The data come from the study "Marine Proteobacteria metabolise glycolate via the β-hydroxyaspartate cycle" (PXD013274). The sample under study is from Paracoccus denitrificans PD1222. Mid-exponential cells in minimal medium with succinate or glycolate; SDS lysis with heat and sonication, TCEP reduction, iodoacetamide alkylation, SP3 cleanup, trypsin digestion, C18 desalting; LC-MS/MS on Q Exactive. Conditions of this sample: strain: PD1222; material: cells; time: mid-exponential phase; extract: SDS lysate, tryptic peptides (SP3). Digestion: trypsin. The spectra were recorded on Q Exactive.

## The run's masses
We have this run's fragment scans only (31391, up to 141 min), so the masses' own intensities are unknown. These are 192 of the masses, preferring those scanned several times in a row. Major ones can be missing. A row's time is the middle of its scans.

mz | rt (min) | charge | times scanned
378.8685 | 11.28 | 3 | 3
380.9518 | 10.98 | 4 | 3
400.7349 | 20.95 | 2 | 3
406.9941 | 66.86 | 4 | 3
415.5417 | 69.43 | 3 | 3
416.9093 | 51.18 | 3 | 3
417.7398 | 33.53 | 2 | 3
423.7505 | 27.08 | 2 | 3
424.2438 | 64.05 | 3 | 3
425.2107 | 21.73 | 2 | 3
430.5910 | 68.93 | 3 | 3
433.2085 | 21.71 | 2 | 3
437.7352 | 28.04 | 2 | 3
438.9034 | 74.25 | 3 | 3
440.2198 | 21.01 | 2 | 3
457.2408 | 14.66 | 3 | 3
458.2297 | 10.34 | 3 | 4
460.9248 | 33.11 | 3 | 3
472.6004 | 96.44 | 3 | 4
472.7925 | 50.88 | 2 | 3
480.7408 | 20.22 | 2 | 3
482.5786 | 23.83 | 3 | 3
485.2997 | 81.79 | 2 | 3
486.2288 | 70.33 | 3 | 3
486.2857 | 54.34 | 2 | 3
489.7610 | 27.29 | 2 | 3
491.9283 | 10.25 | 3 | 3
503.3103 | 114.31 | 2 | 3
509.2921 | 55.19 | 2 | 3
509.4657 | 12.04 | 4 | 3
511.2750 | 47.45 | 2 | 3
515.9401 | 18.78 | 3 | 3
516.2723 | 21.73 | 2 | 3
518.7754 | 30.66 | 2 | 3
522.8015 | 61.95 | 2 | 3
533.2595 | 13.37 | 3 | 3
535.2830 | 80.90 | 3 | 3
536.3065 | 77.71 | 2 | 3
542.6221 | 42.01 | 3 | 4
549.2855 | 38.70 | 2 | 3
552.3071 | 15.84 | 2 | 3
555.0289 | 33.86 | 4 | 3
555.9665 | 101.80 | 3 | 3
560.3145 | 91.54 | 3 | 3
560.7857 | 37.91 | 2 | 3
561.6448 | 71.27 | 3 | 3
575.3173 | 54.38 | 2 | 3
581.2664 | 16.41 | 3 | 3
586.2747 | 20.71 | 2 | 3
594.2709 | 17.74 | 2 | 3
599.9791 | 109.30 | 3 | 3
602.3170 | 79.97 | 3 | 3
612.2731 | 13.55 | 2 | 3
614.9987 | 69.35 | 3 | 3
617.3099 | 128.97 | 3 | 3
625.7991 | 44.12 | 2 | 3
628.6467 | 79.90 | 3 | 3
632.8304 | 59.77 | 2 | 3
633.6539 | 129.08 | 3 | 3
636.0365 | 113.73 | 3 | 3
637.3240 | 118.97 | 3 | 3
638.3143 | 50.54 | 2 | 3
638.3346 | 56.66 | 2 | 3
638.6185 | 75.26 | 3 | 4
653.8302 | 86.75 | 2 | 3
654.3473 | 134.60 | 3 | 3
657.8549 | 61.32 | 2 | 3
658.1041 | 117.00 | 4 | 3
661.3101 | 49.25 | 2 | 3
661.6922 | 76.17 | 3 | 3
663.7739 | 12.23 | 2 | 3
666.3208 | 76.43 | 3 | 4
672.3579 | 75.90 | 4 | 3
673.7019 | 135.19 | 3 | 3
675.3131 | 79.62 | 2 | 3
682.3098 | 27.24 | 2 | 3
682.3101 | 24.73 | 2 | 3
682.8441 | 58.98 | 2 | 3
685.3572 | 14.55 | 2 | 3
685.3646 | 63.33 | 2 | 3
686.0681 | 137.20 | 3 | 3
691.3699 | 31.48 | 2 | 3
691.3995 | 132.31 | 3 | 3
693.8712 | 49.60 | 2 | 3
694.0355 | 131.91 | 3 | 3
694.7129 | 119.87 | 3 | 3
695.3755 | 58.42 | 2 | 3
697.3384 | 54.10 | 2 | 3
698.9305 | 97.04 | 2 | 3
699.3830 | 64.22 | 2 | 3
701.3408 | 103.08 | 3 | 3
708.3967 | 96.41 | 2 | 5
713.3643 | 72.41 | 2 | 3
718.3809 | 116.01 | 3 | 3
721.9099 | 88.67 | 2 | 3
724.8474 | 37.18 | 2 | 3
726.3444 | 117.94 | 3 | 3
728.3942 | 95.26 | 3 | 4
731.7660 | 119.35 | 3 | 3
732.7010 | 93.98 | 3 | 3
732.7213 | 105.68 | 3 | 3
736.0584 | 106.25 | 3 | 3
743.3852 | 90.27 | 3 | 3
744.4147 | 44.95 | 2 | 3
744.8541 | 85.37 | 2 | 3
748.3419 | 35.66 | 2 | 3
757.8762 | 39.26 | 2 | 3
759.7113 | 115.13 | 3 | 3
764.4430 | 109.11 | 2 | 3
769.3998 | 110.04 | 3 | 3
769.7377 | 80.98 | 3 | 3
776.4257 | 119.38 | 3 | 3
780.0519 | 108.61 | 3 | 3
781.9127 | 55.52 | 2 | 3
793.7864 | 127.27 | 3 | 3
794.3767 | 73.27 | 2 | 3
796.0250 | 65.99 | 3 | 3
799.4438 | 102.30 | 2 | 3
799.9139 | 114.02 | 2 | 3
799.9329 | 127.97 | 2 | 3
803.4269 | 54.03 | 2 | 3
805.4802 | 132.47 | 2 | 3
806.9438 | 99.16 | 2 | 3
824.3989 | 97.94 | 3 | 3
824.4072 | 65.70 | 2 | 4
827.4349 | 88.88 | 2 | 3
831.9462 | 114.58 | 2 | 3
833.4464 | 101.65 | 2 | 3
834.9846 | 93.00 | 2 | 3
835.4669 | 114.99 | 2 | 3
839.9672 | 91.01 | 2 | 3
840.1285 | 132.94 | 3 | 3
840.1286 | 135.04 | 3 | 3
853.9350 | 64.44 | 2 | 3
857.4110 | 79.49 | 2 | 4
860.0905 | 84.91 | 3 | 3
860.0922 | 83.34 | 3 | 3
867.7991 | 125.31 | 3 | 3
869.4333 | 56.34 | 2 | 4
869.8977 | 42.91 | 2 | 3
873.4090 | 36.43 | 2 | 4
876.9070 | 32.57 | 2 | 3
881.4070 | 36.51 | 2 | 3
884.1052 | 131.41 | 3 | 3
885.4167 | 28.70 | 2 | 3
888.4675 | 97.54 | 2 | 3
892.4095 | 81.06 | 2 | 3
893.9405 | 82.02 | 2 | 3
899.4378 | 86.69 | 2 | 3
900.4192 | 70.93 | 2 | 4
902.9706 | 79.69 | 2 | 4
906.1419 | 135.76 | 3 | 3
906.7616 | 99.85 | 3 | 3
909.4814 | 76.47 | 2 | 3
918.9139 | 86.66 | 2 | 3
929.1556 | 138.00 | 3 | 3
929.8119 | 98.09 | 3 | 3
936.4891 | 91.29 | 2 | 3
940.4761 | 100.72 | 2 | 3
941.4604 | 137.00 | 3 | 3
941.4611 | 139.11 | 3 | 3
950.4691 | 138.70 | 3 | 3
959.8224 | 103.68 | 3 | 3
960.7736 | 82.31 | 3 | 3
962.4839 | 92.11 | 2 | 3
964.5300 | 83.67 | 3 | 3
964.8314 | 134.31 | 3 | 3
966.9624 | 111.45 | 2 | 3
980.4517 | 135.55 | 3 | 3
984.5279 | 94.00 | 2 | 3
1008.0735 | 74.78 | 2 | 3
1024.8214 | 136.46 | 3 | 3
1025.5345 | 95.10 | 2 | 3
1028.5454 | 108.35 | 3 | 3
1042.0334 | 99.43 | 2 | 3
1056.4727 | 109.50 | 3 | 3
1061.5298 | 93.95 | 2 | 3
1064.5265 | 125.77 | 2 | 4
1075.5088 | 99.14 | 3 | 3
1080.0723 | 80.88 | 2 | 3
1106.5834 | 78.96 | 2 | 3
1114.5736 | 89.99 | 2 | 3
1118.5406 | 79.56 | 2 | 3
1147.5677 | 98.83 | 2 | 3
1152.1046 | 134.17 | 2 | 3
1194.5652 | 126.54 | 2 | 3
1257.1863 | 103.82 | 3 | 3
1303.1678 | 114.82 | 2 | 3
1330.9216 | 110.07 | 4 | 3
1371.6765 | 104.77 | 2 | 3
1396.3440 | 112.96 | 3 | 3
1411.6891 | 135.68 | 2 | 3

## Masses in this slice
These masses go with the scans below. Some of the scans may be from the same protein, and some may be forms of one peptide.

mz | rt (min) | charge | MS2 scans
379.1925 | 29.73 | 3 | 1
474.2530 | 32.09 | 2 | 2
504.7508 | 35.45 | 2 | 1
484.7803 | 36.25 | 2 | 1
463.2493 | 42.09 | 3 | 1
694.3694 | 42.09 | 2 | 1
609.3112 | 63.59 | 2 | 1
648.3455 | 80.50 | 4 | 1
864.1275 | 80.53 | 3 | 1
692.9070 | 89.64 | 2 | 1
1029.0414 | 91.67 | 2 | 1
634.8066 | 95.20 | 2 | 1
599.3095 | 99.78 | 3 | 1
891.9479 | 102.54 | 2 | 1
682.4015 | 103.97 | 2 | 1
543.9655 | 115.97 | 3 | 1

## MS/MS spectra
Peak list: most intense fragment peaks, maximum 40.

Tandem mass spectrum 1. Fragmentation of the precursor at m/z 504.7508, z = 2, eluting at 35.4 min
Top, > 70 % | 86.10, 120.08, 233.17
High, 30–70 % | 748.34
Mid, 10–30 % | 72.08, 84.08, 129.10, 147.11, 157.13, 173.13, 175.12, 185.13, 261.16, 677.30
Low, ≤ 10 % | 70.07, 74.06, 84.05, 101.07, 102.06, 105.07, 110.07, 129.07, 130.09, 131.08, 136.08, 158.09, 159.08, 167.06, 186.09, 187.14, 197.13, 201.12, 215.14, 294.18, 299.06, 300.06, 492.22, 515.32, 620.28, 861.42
Likeliest peptide: FLAGGAAMDR
Probability correct: 0.99
From: Glucose-6-phosphate isomerase (pgi, A1B3E8)
Peak annotations:
m/z 175.12: y1
m/z 492.22: y4
m/z 620.28: y6
m/z 677.30: y7
m/z 748.34: y8
m/z 861.42: y9
m/z 261.16: b2
m/z 158.09: y1-NH3
m/z 233.17: a2
m/z 101.07: AG-CO internal
m/z 129.07: AG internal
m/z 157.13: LA-CO internal
m/z 185.13: LA internal
m/z 186.09: AGG internal
m/z 86.10: L/I immonium
m/z 120.08: F immonium

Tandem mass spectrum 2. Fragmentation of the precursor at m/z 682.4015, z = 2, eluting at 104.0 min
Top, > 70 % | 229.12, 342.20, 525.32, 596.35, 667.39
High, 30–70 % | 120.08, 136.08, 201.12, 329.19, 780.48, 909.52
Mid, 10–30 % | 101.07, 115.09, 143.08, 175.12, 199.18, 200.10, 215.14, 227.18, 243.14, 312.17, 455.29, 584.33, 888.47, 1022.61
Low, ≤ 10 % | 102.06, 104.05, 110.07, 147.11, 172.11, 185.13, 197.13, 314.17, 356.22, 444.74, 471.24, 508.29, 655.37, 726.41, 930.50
Likeliest peptide: DLLLELAAPVPGR
Probability correct: 0.99
From: Glucose-6-phosphate isomerase (pgi, A1B3E8)
Peak annotations:
m/z 175.12: y1
m/z 329.19: y3
m/z 525.32: y5
m/z 596.35: y6
m/z 667.39: y7
m/z 780.48: y8
m/z 909.52: y9
m/z 1022.61: y10
m/z 229.12: b2
m/z 342.20: b3
m/z 455.29: b4
m/z 584.33: b5
m/z 312.17: y3-NH3
m/z 508.29: y5-NH3
m/z 201.12: a2
m/z 115.09: AA-CO internal
m/z 143.08: AA internal
m/z 185.13: LA internal
m/z 197.13: PV internal
m/z 199.18: LL-CO internal
m/z 215.14: LE-CO internal
m/z 227.18: LL internal
m/z 243.14: LE internal
m/z 314.17: ELA internal
m/z 356.22: LLE internal
m/z 102.06: E immonium

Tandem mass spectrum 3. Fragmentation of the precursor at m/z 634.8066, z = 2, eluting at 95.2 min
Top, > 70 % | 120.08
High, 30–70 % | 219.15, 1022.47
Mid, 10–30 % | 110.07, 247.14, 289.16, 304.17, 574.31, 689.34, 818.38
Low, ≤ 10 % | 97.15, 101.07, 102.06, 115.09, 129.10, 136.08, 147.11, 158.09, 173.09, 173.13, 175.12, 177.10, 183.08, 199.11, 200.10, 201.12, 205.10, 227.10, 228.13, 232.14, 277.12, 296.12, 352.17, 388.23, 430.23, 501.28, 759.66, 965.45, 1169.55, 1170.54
Likeliest peptide: VFGFEDWVGGR
Probability correct: 0.99
From: Glucose-6-phosphate isomerase (pgi, A1B3E8)
Peak annotations:
m/z 175.12: y1
m/z 232.14: y2
m/z 289.16: y3
m/z 388.23: y4
m/z 574.31: y5
m/z 689.34: y6
m/z 818.38: y7
m/z 965.45: y8
m/z 1022.47: y9
m/z 247.14: b2
m/z 304.17: b3
m/z 158.09: y1-NH3
m/z 219.15: a2
m/z 177.10: FG-CO internal
m/z 205.10: FG internal
m/z 277.12: FE internal
m/z 352.17: FGF internal
m/z 102.06: E immonium
m/z 120.08: F immonium

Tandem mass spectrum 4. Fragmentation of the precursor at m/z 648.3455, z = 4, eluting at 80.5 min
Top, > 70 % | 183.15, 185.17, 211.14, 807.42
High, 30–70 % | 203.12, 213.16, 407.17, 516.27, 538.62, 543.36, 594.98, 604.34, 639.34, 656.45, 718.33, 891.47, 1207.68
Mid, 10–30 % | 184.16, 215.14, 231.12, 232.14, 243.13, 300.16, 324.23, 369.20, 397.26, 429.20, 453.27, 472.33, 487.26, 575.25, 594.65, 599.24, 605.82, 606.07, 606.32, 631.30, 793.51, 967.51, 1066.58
Likeliest peptide: VAPLLEGEPAPGHDPSTEHLAALIR
Probability correct: 0.90
From: Glucose-6-phosphate isomerase (pgi, A1B3E8)
Peak annotations:
m/z 472.33: y4
m/z 543.36: y5
m/z 656.45: y6
m/z 793.51: y7
m/z 397.26: y7++
m/z 1207.68: y11
m/z 604.34: y11++
m/z 487.26: y13+++
m/z 807.42: y15++
m/z 538.62: y15+++
m/z 891.47: y17++
m/z 594.65: y17+++
m/z 605.82: y23++++
m/z 300.16: LEG internal
m/z 324.23: PLL internal
m/z 407.17: PGHD internal
m/z 429.20: LEGE internal
m/z 453.27: PLLE internal
m/z 575.25: PAPGHD internal
m/z 639.34: PLLEGE internal
m/z 594.98: y17+++ isotope
m/z 606.07: y23++++ isotope
m/z 606.32: y23++++ 2nd isotope

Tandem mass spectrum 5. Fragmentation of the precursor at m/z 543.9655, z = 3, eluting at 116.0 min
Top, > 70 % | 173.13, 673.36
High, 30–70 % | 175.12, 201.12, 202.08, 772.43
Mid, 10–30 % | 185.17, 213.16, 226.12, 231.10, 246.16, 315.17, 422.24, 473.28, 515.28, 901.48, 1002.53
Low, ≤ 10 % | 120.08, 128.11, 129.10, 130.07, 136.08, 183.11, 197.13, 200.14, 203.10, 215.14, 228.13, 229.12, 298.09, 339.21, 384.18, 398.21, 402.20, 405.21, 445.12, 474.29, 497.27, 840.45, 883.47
Likeliest peptide: TVSNLLTEVEANLAR
Probability correct: 0.99
From: Lipoprotein (Pden_1753, A1B2V6)
Peak annotations:
m/z 175.12: y1
m/z 246.16: y2
m/z 473.28: y4
m/z 673.36: y6
m/z 772.43: y7
m/z 901.48: y8
m/z 1002.53: y9
m/z 201.12: b2
m/z 402.20: b4
m/z 515.28: b5
m/z 883.47: y8-H2O
m/z 183.11: b2-H2O
m/z 384.18: b4-H2O
m/z 497.27: b5-H2O
m/z 840.45: b8-H2O
m/z 173.13: a2
m/z 197.13: LT-H2O internal
m/z 200.14: NL-CO internal
m/z 202.08: SN internal
m/z 203.10: TE-CO internal
m/z 215.14: LT internal
m/z 228.13: NL internal
m/z 229.12: EV internal
m/z 231.10: TE internal
m/z 315.17: SNL internal

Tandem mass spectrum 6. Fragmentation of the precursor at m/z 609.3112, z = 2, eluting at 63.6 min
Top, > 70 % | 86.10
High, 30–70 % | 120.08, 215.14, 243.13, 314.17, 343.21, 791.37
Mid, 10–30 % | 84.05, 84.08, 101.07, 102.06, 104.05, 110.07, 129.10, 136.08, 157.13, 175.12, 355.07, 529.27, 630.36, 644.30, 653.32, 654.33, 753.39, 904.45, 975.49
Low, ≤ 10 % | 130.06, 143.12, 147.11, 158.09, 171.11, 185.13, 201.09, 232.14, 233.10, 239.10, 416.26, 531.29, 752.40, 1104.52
Likeliest peptide: IEALFDADPAR
Probability correct: 0.99
From: Glucose-6-phosphate isomerase (pgi, A1B3E8)
Peak annotations:
m/z 175.12: y1
m/z 343.21: y3
m/z 529.27: y5
m/z 644.30: y6
m/z 791.37: y7
m/z 904.45: y8
m/z 975.49: y9
m/z 243.13: b2
m/z 314.17: b3
m/z 158.09: y1-NH3
m/z 215.14: a2
m/z 157.13: AL-CO internal
m/z 185.13: AL internal
m/z 201.09: EA internal
m/z 84.05: E-H2O immonium
m/z 86.10: L/I immonium
m/z 102.06: E immonium
m/z 120.08: F immonium

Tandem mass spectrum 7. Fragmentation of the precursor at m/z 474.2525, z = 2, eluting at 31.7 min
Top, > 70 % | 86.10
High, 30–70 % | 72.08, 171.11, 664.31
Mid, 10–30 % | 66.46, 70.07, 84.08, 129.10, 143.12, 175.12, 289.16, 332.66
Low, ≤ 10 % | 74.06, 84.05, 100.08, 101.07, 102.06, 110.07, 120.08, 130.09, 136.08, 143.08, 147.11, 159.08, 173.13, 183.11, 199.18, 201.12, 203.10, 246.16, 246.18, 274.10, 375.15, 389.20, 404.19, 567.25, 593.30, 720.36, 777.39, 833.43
Likeliest peptide: AVLPYDNR
Probability correct: 0.99
From: Glucose-6-phosphate isomerase (pgi, A1B3E8)
Peak annotations:
m/z 175.12: y1
m/z 289.16: y2
m/z 404.19: y3
m/z 567.25: y4
m/z 664.31: y5
m/z 332.66: y5++
m/z 777.39: y6
m/z 389.20: y6++
m/z 171.11: b2
m/z 143.12: a2
m/z 70.07: P immonium
m/z 72.08: V immonium
m/z 86.10: L/I immonium
m/z 136.08: Y immonium

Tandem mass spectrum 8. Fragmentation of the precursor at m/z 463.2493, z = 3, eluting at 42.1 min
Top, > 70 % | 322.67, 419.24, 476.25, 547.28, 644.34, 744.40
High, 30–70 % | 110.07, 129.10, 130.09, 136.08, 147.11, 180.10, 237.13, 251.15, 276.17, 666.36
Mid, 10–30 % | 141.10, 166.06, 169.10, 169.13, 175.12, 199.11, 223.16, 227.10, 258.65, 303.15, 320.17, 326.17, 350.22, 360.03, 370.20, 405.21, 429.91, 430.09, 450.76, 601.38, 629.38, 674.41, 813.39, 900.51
Likeliest peptide: YRVPIDPAAETR
Probability correct: 0.99
From: Lipoprotein (Pden_1753, A1B2V6)
Peak annotations:
m/z 175.12: y1
m/z 276.17: y2
m/z 405.21: y3
m/z 476.25: y4
m/z 547.28: y5
m/z 644.34: y6
m/z 322.67: y6++
m/z 320.17: b2
m/z 419.24: b3
m/z 258.65: b4++
m/z 629.38: b5
m/z 744.40: b6
m/z 303.15: b2-NH3
m/z 601.38: a5
m/z 141.10: PA-CO internal
m/z 169.10: PA internal
m/z 326.17: PID internal
m/z 136.08: Y immonium

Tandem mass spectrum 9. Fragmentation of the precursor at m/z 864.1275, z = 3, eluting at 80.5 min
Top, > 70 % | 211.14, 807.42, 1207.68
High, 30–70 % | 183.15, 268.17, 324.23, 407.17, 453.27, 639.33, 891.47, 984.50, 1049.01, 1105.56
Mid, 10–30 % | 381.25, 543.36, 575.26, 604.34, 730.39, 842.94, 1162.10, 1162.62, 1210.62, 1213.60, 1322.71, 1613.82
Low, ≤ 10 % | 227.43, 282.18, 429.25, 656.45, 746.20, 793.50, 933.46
The same neutral mass as scan 4, in a different charge state and at about the same time. Shared peaks include scan 4's y5, y6, y7, y11, y11++, y15++ and y17++.
Likeliest peptide: VAPLLEGEPAPGHDPSTEHLAALIR
Probability correct: 0.99
From: Glucose-6-phosphate isomerase (pgi, A1B3E8)
Peak annotations:
m/z 543.36: y5
m/z 656.45: y6
m/z 793.50: y7
m/z 1207.68: y11
m/z 604.34: y11++
m/z 1322.71: y12
m/z 730.39: y13++
m/z 1613.82: y15
m/z 807.42: y15++
m/z 842.94: y16++
m/z 891.47: y17++
m/z 984.50: y19++
m/z 1049.01: y20++
m/z 1105.56: y21++
m/z 1162.10: y22++
m/z 1210.62: y23++
m/z 268.17: b3
m/z 381.25: b4
m/z 453.27: y8-NH3++
m/z 183.15: PL-CO internal
m/z 211.14: PL internal
m/z 282.18: APL internal
m/z 324.23: PLL internal
m/z 407.17: PGHD internal
m/z 575.26: PAPGHD internal
m/z 639.33: PLLEGE internal

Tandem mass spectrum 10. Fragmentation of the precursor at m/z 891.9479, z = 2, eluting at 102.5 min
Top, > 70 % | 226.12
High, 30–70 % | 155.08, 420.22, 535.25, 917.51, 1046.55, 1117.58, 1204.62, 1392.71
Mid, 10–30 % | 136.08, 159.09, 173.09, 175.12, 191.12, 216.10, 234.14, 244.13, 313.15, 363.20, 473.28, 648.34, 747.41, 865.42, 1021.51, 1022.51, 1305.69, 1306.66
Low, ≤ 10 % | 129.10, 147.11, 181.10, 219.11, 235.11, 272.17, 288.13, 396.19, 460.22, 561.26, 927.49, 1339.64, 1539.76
Likeliest peptide: ATAFSTSAEGLVLDWSK
Probability correct: 0.99
From: Glucose-6-phosphate isomerase (pgi, A1B3E8)
Peak annotations:
m/z 147.11: y1
m/z 234.14: y2
m/z 420.22: y3
m/z 535.25: y4
m/z 648.34: y5
m/z 747.41: y6
m/z 917.51: y8
m/z 1046.55: y9
m/z 1117.58: y10
m/z 1204.62: y11
m/z 1392.71: y13
m/z 1539.76: y14
m/z 173.09: b2
m/z 244.13: b3
m/z 129.10: y1-H2O
m/z 155.08: b2-H2O
m/z 226.12: b3-H2O
m/z 460.22: b5-H2O
m/z 561.26: b6-H2O
m/z 191.12: AF-CO internal
m/z 219.11: AF internal
m/z 235.11: FS internal
m/z 159.09: W immonium

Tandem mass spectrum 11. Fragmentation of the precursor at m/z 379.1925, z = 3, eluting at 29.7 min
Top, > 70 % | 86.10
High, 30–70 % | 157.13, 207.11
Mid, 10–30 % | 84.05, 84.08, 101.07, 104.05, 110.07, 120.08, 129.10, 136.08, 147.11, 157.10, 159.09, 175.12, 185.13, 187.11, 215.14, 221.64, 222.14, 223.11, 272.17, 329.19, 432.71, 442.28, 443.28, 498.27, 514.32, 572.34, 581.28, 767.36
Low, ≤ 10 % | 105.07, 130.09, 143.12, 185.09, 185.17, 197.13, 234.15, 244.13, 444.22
Likeliest peptide: ALSPWHDGPR
Probability correct: 0.99
From: Glucose-6-phosphate isomerase (pgi, A1B3E8)
Peak annotations:
m/z 175.12: y1
m/z 272.17: y2
m/z 329.19: y3
m/z 444.22: y4
m/z 581.28: y5
m/z 767.36: y6
m/z 185.13: b2
m/z 432.71: b8++
m/z 157.13: a2
m/z 157.10: SP-CO internal
m/z 185.09: SP internal
m/z 86.10: L/I immonium
m/z 110.07: H immonium
m/z 159.09: W immonium

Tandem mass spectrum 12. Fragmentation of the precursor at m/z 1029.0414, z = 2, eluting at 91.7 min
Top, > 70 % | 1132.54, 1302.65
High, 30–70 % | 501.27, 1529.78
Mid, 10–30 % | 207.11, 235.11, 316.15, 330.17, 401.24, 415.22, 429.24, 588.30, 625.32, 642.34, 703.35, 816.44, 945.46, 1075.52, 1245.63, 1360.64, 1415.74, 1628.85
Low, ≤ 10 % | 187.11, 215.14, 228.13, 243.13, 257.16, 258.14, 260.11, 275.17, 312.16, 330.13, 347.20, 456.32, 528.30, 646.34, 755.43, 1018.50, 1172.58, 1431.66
Likeliest peptide: ITDVVNIGIGGSDLGPAMATR
Probability correct: 0.99
From: Glucose-6-phosphate isomerase (pgi, A1B3E8)
Peak annotations:
m/z 347.20: y3
m/z 646.34: y6
m/z 703.35: y7
m/z 816.44: y8
m/z 1018.50: y10
m/z 1075.52: y11
m/z 1132.54: y12
m/z 1245.63: y13
m/z 1302.65: y14
m/z 1415.74: y15
m/z 1529.78: y16
m/z 1628.85: y17
m/z 215.14: b2
m/z 330.17: b3
m/z 429.24: b4
m/z 528.30: b5
m/z 642.34: b6
m/z 755.43: b7
m/z 312.16: b3-H2O
m/z 625.32: b6-NH3
m/z 401.24: a4
m/z 228.13: NI internal
m/z 316.15: TDV internal
m/z 415.22: TDVV internal

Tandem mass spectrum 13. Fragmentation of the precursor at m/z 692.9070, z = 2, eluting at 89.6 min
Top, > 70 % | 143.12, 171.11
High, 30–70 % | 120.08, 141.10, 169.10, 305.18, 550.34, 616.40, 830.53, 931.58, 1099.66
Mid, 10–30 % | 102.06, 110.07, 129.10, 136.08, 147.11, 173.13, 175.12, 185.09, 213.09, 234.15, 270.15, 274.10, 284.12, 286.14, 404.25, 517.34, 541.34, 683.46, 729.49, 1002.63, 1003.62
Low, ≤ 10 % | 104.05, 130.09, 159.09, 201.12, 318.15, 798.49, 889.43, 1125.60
Likeliest peptide: GLDPATTLVIVASK
Probability correct: 0.99
From: Glucose-6-phosphate isomerase (pgi, A1B3E8)
Peak annotations:
m/z 147.11: y1
m/z 234.15: y2
m/z 305.18: y3
m/z 404.25: y4
m/z 517.34: y5
m/z 616.40: y6
m/z 729.49: y7
m/z 830.53: y8
m/z 931.58: y9
m/z 1002.63: y10
m/z 1099.66: y11
m/z 550.34: y11++
m/z 171.11: b2
m/z 286.14: b3
m/z 129.10: y1-H2O
m/z 130.09: y1-NH3
m/z 541.34: y11-H2O++
m/z 143.12: a2
m/z 141.10: PA-CO internal
m/z 169.10: PA internal
m/z 185.09: DP-CO internal
m/z 213.09: DP internal
m/z 270.15: PAT internal
m/z 284.12: DPA internal

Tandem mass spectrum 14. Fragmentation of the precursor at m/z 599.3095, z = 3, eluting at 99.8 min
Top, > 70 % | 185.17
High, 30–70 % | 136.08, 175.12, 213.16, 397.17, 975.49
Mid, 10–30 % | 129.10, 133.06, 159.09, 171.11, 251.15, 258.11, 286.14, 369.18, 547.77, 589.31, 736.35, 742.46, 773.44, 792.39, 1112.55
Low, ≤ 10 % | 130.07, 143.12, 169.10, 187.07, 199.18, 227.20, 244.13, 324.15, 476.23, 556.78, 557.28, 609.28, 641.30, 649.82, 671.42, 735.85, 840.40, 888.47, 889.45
Likeliest peptide: LVIGDWHSDALLWDR
Probability correct: 0.99
From: Peptidase M19, renal dipeptidase (Pden_1833, A1B336)
Peak annotations:
m/z 175.12: y1
m/z 476.23: y3
m/z 589.31: y4
m/z 773.44: y6
m/z 888.47: y7
m/z 975.49: y8
m/z 1112.55: y9
m/z 556.78: y9++
m/z 649.82: y10++
m/z 735.85: y12++
m/z 792.39: y13++
m/z 213.16: b2
m/z 547.77: b10++
m/z 641.30: y10-NH3++
m/z 185.17: a2
m/z 143.12: IG-CO internal
m/z 171.11: IG internal
m/z 187.07: DA internal
m/z 286.14: IGD internal
m/z 324.15: WH internal
m/z 159.09: W immonium
m/z 557.28: y9++ isotope

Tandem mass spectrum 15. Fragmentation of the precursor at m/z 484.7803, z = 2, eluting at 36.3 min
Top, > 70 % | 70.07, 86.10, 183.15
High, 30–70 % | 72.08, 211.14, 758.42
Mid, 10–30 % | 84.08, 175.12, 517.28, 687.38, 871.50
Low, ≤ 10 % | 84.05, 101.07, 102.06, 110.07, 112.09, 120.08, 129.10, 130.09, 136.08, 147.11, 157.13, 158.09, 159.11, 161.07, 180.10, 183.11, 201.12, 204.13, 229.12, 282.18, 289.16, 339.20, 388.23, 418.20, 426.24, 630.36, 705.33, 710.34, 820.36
Likeliest peptide: PLAGIEAAAR
Probability correct: 0.90
Peak annotations:
m/z 175.12: y1
m/z 388.23: y4
m/z 517.28: y5
m/z 630.36: y6
m/z 687.38: y7
m/z 758.42: y8
m/z 871.50: y9
m/z 211.14: b2
m/z 282.18: b3
m/z 339.20: b4
m/z 158.09: y1-NH3
m/z 183.15: a2
m/z 70.07: P immonium
m/z 84.05: E-H2O immonium
m/z 86.10: L/I immonium
m/z 102.06: E immonium
m/z 112.09: R-NH3 immonium

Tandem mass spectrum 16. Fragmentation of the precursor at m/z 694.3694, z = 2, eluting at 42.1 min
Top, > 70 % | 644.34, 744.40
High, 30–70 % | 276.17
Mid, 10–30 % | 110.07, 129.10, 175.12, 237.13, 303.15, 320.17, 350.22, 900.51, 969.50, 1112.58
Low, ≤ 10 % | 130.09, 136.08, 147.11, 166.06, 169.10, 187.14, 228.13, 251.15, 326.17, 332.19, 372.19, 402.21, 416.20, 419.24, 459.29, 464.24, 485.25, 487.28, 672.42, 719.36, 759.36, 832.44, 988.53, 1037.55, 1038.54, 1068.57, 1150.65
Same neutral mass as scan 8, in a different charge state and at about the same time. The peaks in common include scan 8's b2, b3, b6, y1, y2 and y6.
Likeliest peptide: YRVPIDPAAETR
Probability correct: 0.99
From: Lipoprotein (Pden_1753, A1B2V6)
Peak annotations:
m/z 175.12: y1
m/z 276.17: y2
m/z 644.34: y6
m/z 969.50: y9
m/z 485.25: y9++
m/z 1068.57: y10
m/z 320.17: b2
m/z 419.24: b3
m/z 744.40: b6
m/z 1112.58: b10
m/z 303.15: b2-NH3
m/z 402.21: b3-NH3
m/z 169.10: PA internal
m/z 326.17: PID internal
m/z 136.08: Y immonium
Probable second peptide in the scan: VHLHPEVDVTIK (2+), giving y1 147.11, b2 237.13, b3 350.22, b4 487.28, y8 900.51, y10 1150.65

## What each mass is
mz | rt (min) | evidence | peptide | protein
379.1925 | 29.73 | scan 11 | ALSPWHDGPR | pgi
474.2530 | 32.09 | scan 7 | AVLPYDNR | pgi
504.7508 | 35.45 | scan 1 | FLAGGAAMDR | pgi
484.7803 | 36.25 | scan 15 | PLAGIEAAAR | -
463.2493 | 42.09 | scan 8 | YRVPIDPAAETR | Lipoprotein (A1B2V6)
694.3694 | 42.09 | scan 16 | YRVPIDPAAETR | Lipoprotein (A1B2V6)
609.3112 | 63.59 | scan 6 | IEALFDADPAR | pgi
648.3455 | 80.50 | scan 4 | VAPLLEGEPAPGHDPSTEHLAALIR | pgi
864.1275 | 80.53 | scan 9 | VAPLLEGEPAPGHDPSTEHLAALIR | pgi
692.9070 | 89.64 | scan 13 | GLDPATTLVIVASK | pgi
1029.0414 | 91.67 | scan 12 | ITDVVNIGIGGSDLGPAMATR | pgi
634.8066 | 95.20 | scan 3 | VFGFEDWVGGR | pgi
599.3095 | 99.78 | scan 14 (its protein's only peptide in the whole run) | LVIGDWHSDALLWDR | Peptidase M19, renal dipeptidase (A1B336) (rests on one peptide)
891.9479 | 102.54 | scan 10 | ATAFSTSAEGLVLDWSK | pgi
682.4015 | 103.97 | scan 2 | DLLLELAAPVPGR | pgi
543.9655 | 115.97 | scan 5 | TVSNLLTEVEANLAR | Lipoprotein (A1B2V6)

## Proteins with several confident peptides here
- Scans 1, 2, 3, 4, 6, 7, 9, 10, 11, 12 and 13: 10 peptides of Glucose-6-phosphate isomerase (pgi, A1B3E8). These scans cover residues 19-46, 55-67, 134-164, 182-195, 244-254, 277-286, 318-325 and 505-529 of its 533 residues.
- Scans 5, 8 and 16: 2 peptides of Lipoprotein (Pden_1753, A1B2V6). These scans cover residues 44-58 and 103-114 of its 146 residues.